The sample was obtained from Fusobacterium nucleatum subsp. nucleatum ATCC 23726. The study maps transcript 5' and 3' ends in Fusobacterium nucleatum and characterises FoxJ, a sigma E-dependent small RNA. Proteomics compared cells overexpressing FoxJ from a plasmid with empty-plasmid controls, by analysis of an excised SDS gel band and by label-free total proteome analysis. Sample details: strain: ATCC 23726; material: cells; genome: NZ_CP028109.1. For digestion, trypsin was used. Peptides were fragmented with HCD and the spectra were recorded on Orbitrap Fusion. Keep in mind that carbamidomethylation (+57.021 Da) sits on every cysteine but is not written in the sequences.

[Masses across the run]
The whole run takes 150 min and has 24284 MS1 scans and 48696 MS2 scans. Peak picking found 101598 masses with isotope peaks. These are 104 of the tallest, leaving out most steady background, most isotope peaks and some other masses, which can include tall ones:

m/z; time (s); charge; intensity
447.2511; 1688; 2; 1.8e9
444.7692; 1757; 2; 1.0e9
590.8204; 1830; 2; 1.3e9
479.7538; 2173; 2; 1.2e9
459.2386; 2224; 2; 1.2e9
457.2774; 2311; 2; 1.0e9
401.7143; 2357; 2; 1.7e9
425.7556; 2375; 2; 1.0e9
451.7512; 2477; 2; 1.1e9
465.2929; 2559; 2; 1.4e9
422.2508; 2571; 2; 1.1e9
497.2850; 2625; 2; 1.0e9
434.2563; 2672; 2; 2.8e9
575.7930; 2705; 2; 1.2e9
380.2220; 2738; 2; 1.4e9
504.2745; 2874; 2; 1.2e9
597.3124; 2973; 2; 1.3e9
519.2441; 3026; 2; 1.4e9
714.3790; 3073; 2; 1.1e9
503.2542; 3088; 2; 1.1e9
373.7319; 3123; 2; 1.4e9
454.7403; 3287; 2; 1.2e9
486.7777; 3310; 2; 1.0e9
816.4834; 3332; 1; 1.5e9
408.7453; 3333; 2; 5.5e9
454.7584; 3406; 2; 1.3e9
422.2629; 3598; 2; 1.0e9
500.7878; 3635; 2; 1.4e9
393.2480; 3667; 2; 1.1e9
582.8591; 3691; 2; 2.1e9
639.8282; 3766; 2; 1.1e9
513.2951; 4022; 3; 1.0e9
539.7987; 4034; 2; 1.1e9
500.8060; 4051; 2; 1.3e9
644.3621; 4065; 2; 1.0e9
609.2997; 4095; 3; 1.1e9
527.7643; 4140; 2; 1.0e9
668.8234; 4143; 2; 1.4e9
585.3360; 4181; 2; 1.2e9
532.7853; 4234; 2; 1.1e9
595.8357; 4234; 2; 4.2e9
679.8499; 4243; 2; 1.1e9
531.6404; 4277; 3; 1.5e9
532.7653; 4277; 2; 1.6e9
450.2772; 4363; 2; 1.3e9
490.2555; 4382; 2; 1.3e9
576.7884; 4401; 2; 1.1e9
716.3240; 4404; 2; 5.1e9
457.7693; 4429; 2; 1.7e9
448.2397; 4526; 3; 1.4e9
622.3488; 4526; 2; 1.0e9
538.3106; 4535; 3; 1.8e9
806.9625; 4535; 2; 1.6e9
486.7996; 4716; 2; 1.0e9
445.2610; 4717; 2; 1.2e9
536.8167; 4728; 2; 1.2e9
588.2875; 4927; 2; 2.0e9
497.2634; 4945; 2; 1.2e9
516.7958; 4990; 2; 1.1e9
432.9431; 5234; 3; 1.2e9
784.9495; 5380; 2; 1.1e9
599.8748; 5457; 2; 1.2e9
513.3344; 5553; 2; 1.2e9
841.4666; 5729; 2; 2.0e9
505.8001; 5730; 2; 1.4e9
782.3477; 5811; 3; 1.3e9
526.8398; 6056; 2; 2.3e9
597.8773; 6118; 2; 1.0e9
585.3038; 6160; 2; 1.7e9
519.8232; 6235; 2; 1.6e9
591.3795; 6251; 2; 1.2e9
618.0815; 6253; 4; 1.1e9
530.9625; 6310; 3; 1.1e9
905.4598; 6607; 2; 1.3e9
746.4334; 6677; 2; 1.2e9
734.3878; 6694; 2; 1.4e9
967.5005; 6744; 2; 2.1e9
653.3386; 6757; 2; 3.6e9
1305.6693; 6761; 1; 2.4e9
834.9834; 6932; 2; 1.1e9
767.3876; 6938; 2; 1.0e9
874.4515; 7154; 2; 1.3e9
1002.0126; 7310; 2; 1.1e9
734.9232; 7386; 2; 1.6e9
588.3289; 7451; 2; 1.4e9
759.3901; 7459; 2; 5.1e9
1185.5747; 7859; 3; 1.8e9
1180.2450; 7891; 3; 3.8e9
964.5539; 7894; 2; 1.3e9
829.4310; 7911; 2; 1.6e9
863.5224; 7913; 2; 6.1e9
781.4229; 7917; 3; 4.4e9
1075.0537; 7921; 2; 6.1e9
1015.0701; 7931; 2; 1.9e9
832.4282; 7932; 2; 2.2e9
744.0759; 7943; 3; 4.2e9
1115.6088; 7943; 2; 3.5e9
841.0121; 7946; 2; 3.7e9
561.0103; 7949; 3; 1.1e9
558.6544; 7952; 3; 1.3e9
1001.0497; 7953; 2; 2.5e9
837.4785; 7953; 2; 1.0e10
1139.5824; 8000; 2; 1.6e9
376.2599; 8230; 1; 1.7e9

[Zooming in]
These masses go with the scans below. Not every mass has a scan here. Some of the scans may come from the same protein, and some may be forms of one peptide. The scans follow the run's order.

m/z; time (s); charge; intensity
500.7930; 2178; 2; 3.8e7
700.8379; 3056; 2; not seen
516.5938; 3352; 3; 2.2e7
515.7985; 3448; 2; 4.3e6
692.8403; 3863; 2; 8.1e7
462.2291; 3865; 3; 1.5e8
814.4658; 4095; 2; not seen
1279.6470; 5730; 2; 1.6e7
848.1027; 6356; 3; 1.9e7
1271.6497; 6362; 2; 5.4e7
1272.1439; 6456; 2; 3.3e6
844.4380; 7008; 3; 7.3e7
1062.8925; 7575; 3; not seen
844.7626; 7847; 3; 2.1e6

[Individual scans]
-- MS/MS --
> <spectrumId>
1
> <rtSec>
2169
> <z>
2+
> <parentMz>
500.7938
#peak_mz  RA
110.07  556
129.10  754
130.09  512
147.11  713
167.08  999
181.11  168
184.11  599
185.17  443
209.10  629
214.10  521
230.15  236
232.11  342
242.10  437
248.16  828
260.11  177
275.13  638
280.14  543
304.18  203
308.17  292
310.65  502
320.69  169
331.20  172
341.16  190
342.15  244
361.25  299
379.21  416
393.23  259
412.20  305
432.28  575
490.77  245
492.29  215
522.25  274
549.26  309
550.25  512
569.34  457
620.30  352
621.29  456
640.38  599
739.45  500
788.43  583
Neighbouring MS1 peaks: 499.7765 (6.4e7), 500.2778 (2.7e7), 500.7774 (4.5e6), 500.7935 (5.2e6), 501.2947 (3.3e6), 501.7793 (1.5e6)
Interpretation: VIGVVRN(deam)DK
ID confidence: possible, 55%
Runners-up: none in contention
Fragment annotation: y1 (147.11), y7 (788.43), b7 (739.45), y1-18 (129.10), y1-17 (130.09), a2 (185.17)

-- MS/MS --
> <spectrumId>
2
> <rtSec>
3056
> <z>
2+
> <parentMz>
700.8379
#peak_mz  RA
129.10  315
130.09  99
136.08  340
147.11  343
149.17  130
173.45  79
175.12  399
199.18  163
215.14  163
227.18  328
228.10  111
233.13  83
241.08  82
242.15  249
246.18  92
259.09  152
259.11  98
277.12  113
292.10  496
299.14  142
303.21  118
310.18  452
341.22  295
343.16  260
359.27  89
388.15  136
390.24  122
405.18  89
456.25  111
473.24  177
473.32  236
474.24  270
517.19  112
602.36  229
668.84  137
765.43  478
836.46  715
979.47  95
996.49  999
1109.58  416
Interpretation: SGM(ox)LCAYEAVKR
ID confidence: confident, 99%
Runners-up: none in contention
Fragment annotation: y1 (175.12), y2 (303.21), y4 (473.32), y5 (602.36), y6 (765.43), y7 (836.46), y8 (996.49), y9 (1109.58), b3 (292.10), b4 (405.18), y8-17 (979.47), b3-64 (228.10), p-64^2 (668.84), imm(Y) (136.08)

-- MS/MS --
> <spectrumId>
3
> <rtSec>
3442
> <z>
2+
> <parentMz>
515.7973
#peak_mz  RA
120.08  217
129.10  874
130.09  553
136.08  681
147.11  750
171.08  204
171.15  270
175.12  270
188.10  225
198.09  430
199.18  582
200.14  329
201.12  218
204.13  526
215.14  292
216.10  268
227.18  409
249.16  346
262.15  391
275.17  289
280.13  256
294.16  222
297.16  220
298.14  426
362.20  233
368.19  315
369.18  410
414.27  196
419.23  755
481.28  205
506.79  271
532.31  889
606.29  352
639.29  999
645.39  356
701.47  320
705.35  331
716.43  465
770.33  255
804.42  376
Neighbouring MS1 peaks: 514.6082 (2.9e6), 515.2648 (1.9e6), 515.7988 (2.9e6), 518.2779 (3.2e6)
Interpretation: QSVAILGSAGK
ID confidence: confident, 99%
Runners-up: none in contention
Fragment annotation: y1 (147.11), y2 (204.13), y3 (275.17), y4 (362.20), y5 (419.23), y6 (532.31), y7 (645.39), y8 (716.43), b2 (216.10), y1-18 (129.10), y1-17 (130.09), b2-18 (198.09), b3-18 (297.16), b3-17 (298.14), b4-18 (368.19), b4-17 (369.18), b5-18 (481.28), a2 (188.10), p-18^2 (506.79), internal IL-28 (199.18), internal IL (227.18)

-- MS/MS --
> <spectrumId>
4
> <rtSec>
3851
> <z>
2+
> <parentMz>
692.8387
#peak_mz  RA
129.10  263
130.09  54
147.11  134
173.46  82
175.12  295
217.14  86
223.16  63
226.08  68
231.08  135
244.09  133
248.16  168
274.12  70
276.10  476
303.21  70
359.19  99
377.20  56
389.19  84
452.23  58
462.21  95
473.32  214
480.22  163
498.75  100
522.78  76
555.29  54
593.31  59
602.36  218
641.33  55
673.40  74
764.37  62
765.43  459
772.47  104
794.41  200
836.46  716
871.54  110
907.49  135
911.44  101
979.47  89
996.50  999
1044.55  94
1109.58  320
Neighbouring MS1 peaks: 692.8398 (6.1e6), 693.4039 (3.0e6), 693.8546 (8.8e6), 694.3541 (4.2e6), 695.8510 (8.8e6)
Compared with scan 2, the neutral mass is about 16.00 Da lighter. Shared peaks include that scan's y1, y2, y4, y5, y6, y7, y8 and y9. Moved by the same mass: that scan's b3 to 276.10, b4 to 389.19.
Interpretation: SGMLCAYEAVKR
ID confidence: confident, 99%
Runners-up: none in contention
Fragment annotation: y1 (175.12), y2 (303.21), y4 (473.32), y5 (602.36), y6 (765.43), y7 (836.46), y8 (996.50), y8^2 (498.75), y9 (1109.58), y9^2 (555.29), b3 (276.10), b4 (389.19), y8-17 (979.47), internal LC (274.12)

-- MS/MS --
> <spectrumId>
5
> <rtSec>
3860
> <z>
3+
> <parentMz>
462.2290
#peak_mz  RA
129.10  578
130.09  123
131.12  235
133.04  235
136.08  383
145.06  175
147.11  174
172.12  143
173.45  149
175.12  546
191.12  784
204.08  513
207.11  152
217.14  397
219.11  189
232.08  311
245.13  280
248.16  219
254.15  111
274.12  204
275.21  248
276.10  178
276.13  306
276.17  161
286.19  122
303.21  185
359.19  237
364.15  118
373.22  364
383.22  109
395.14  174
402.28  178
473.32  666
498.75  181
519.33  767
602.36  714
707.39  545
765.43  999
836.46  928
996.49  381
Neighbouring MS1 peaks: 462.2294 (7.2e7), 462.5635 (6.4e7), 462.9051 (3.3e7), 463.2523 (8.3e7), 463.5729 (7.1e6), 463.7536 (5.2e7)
The same neutral mass as scan 4, at another charge and at about the same time. The peaks in common include scan 4's y1, y2, y4, y5, y6, y7, y8 and y8^2.
Interpretation: SGMLCAYEAVKR
ID confidence: confident, 99%
Runners-up: none in contention
Fragment annotation: y1 (175.12), y2 (303.21), y3 (402.28), y4 (473.32), y5 (602.36), y6 (765.43), y6^2 (383.22), y7 (836.46), y8 (996.49), y8^2 (498.75), b2 (145.06), b3 (276.10), y2-17 (286.19), internal CA-28 (204.08), internal CA (232.08), internal LC (274.12), internal AYE (364.15), internal CAY (395.14), imm(C(cam)) (133.04), imm(Y) (136.08)

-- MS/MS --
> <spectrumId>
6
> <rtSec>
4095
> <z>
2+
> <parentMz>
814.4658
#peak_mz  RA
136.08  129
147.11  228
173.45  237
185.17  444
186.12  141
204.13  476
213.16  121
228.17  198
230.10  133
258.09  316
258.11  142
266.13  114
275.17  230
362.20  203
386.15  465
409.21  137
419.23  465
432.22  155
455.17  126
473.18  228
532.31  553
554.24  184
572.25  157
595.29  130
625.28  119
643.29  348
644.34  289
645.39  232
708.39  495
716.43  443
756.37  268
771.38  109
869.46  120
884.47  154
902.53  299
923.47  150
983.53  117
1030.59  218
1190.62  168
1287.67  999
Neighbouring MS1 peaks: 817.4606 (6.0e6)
Compared with scan 3, the neutral mass is about 597.34 Da heavier. Recurring here: scan 3's y1, y2, y3, y4, y5, y6, y7 and y8.
Interpretation: LVKPCQSVAILGSAGK
ID confidence: confident, 99%
Runners-up: none in contention
Fragment annotation: y1 (147.11), y2 (204.13), y3 (275.17), y4 (362.20), y5 (419.23), y6 (532.31), y7 (645.39), y8 (716.43), y10 (902.53), y11 (1030.59), y12 (1190.62), y13 (1287.67), y13^2 (644.34), y14^2 (708.39), b2 (213.16), b9 (983.53), y2-18 (186.12), a2 (185.17), internal VK (228.17), internal PC-28 (230.10), internal PC (258.09), internal PCQ (386.15), internal PCQS (473.18), internal PCQSV (572.25), internal PCQSVA (643.29)

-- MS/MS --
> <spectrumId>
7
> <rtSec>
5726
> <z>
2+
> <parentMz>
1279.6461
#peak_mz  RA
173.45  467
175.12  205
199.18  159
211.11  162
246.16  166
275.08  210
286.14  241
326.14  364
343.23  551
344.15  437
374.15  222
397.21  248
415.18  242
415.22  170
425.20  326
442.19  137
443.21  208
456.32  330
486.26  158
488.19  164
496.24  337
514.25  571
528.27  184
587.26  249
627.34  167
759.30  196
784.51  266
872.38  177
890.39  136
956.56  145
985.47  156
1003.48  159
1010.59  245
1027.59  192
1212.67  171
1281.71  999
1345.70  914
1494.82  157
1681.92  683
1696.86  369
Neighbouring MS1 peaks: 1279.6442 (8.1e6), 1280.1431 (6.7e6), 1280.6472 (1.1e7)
Interpretation: EVDVAINCVNVPNTEM(ox)STILPVK
ID confidence: probable, 90%
Runners-up: none in contention
Fragment annotation: y3 (343.23), y4 (456.32), y12 (1345.70), b3 (344.15), b4 (443.21), b5 (514.25), b6 (627.34), y12-64 (1281.71), y14-64 (1494.82), b2-18 (211.11), b3-18 (326.14), b4-18 (425.20), b5-18 (496.24), a4 (415.22), a5 (486.26), internal DVA (286.14), internal NCV (374.15), internal PNTE (442.19), internal NCVN (488.19)

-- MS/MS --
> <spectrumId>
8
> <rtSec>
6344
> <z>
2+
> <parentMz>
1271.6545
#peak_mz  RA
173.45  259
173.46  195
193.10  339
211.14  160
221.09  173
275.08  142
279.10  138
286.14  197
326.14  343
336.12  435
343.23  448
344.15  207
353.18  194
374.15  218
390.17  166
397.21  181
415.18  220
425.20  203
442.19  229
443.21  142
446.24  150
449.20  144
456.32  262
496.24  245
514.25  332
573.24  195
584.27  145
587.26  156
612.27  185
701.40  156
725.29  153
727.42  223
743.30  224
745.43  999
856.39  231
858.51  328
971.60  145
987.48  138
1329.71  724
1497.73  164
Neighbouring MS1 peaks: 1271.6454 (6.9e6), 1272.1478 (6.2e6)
Compared with scan 7, the neutral mass is about 15.98 Da lighter. Recurring here: scan 7's b3, b4, b5, y3 and y4. Shifted by that mass: that scan's y12 to 1329.71.
Interpretation: EVDVAINCVNVPNTEMSTILPVK
ID confidence: probable, 90%
Runners-up: none in contention
Fragment annotation: y3 (343.23), y4 (456.32), y12 (1329.71), b3 (344.15), b4 (443.21), b5 (514.25), b3-18 (326.14), b4-18 (425.20), b5-18 (496.24), internal DVA (286.14), internal NCV (374.15), internal PNTE (442.19), internal PNTEM (573.24)

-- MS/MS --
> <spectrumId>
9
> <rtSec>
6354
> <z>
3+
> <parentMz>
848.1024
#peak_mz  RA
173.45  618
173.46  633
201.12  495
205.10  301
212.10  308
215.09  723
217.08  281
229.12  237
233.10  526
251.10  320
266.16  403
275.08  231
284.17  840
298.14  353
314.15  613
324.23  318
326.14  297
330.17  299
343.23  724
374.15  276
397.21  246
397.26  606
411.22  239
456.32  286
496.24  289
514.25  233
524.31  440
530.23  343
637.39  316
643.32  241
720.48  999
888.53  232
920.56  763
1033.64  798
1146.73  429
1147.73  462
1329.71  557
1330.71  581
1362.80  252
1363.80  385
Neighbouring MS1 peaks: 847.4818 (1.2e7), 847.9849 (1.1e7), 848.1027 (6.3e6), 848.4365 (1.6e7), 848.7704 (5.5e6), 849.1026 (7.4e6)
The same neutral mass as scan 8, in a different charge state and at about the same time. Shared peaks include that scan's b5, y3, y4 and y12.
Interpretation: EVDVAINCVNVPNTEMSTILPVK
ID confidence: probable, 90%
Runners-up: none in contention
Fragment annotation: y3 (343.23), y4 (456.32), y8 (888.53), y12 (1329.71), b2 (229.12), b5 (514.25), b3-18 (326.14), b5-18 (496.24), a2 (201.12), y12 iso1 (1330.71)
Further peaks fit a co-eluting peptide: MTVSEIIAEPLIIHK/2 at m/z 847.48, with b2 (233.10), y2 (284.17), y3 (397.26), y6 (720.48), y8 (920.56), y9 (1033.64), y10 (1146.73), y12 (1362.80)

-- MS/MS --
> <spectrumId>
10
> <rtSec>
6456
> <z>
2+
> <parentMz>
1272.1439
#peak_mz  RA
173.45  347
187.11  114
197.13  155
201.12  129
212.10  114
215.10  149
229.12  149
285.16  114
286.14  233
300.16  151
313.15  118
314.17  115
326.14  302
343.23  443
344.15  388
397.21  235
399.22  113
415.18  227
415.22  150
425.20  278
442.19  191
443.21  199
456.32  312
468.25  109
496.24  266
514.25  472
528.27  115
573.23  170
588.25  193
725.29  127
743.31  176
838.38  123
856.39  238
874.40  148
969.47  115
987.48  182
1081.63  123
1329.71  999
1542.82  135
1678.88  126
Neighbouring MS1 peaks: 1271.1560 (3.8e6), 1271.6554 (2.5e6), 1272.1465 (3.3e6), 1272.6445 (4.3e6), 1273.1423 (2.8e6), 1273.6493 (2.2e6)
Compared with scan 8, the neutral mass is about 0.98 Da heavier. Recurring here: that scan's b3, b4, b5, y3, y4 and y12.
Interpretation: EVDVAIN(deam)CVNVPNTEMSTILPVK
ID confidence: likely, 65%
Runners-up: EVDVAINCVNVPNTEMSTILPVK isolated at M+1 (unlikely, 20%)
The extra dalton could be deamidation or an isotope peak.
Fragment annotation, assuming the first: y3 (343.23), y4 (456.32), y12 (1329.71), y14 (1542.82), b2 (229.12), b3 (344.15), b4 (443.21), b5 (514.25), b3-18 (326.14), b4-18 (425.20), b5-18 (496.24), a2 (201.12), a4 (415.22), internal VD-28 (187.11), internal VP (197.13), internal PN (212.10), internal VD (215.10), internal DVA (286.14), internal AIN(deam) (300.16), internal PNT (313.15), internal VDV (314.17), internal DVAI (399.22), internal PNTE (442.19), internal PNTEM (573.23)

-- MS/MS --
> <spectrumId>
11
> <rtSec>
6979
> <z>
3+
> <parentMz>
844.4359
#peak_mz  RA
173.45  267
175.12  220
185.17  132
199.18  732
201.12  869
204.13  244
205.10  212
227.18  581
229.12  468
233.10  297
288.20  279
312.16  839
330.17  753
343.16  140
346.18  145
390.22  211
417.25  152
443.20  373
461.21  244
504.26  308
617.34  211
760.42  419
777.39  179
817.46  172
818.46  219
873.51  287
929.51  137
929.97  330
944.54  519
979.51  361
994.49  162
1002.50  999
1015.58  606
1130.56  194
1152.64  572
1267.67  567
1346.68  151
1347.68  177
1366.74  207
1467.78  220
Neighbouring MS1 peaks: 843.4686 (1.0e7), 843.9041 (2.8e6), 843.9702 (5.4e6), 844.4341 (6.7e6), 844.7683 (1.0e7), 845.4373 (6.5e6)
Interpretation: DITMIVGNGYTVDHAAITLEELR
ID confidence: confident, 99%
Runners-up: none in contention
Fragment annotation: y1 (175.12), y2 (288.20), y3 (417.25), y6 (760.42), y7 (873.51), y8 (944.54), y9 (1015.58), y10 (1152.64), y11 (1267.67), y12 (1366.74), y13 (1467.78), y17^2 (929.97), y18^2 (979.51), b2 (229.12), b3 (330.17), b4 (461.21), b3-18 (312.16), b4-18 (443.20), a2 (201.12), internal TM-28 (205.10), internal TM (233.10), internal ITM (346.18)

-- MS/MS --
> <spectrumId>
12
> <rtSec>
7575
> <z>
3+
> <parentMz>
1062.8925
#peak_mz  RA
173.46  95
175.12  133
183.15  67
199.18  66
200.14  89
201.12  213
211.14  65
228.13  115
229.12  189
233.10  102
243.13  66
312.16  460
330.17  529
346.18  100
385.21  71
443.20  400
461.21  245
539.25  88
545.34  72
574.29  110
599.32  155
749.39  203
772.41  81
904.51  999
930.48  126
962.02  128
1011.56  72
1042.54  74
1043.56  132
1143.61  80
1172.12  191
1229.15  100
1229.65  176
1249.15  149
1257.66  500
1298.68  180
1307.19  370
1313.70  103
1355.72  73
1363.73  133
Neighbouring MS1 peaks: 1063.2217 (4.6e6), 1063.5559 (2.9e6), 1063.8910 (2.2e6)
Relative to scan 11, the neutral mass is about 655.37 Da heavier. Recurring here: scan 11's b2, b3, b4 and y1. Shifted by that mass, divided by the ion's charge: that scan's y17^2 to 1257.66 (y23^2 here), y18^2 to 1307.19 (y24^2 here).
Interpretation: DITMIVGNGYTVDHAAITLEELRESAVLR
ID confidence: probable, 90%
Runners-up: none in contention
Fragment annotation: y1 (175.12), y5 (545.34), y16^2 (904.51), y17^2 (962.02), y18^2 (1011.56), y20^2 (1143.61), y21^2 (1172.12), y22^2 (1229.15), y23^2 (1257.66), y24^2 (1307.19), y25^2 (1363.73), b2 (229.12), b3 (330.17), b4 (461.21), b5 (574.29), y23-17^2 (1249.15), y24-17^2 (1298.68), b3-18 (312.16), b4-18 (443.20), a2 (201.12), internal TM (233.10), internal LE (243.13), internal ITM (346.18), y22^2 iso1 (1229.65)

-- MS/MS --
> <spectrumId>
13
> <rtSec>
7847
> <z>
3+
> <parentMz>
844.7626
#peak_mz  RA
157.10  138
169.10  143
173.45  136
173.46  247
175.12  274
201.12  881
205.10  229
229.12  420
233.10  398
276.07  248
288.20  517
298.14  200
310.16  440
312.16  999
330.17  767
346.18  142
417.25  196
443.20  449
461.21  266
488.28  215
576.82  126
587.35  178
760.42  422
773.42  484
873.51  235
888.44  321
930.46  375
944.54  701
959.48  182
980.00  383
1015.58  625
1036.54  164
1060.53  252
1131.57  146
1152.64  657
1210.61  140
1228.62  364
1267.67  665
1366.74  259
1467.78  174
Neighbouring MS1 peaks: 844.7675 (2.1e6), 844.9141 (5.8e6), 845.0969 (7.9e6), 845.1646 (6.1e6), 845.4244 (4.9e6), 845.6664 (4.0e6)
Relative to scan 11, the neutral mass is about 0.98 Da heavier. Recurring here: scan 11's y6, y7, y8, y9, y10, y11, y12 and y13. Shifted by that mass, divided by the ion's charge: scan 11's y17^2 to 930.46, y18^2 to 980.00.
Interpretation: DITMIVGN(deam)GYTVDHAAITLEELR
ID confidence: probable, 90%
Runners-up: none in contention
Fragment annotation: y1 (175.12), y2 (288.20), y3 (417.25), y6 (760.42), y7 (873.51), y8 (944.54), y9 (1015.58), y10 (1152.64), y10^2 (576.82), y11 (1267.67), y12 (1366.74), y13 (1467.78), y17^2 (930.46), y18^2 (980.00), y19^2 (1036.54), b2 (229.12), b3 (330.17), b4 (461.21), b3-18 (312.16), b4-18 (443.20), a2 (201.12), internal VG (157.10), internal TM-28 (205.10), internal TM (233.10), internal ITM (346.18)

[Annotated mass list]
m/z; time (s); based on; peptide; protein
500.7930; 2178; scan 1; VIGVVRN(deam)DK (uncertain); kdd, if the peptide is right
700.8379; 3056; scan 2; SGM(ox)LCAYEAVKR; kdd
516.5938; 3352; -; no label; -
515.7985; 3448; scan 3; QSVAILGSAGK; kdd
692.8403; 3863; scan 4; SGMLCAYEAVKR; kdd
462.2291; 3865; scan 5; SGMLCAYEAVKR; kdd
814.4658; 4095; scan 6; LVKPCQSVAILGSAGK; kdd
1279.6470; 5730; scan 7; EVDVAINCVNVPNTEM(ox)STILPVK; kdd
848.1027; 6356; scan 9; EVDVAINCVNVPNTEMSTILPVK; kdd
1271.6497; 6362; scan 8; EVDVAINCVNVPNTEMSTILPVK; kdd
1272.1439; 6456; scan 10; EVDVAIN(deam)CVNVPNTEMSTILPVK (uncertain); kdd
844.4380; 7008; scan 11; DITMIVGNGYTVDHAAITLEELR; kdd
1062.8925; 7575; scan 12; DITMIVGNGYTVDHAAITLEELRESAVLR; kdd
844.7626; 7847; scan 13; DITMIVGN(deam)GYTVDHAAITLEELR; kdd

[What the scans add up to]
- Scans 2, 3, 4, 5, 6, 7, 8, 9, 10, 11, 12 and 13: 6 peptides of L-erythro-3,5-diaminohexanoate dehydrogenase (kdd, Q8RHX3). These scans cover residues 181-208, 260-282 and 309-337 of its 345 residues. Scan 1 may belong here too.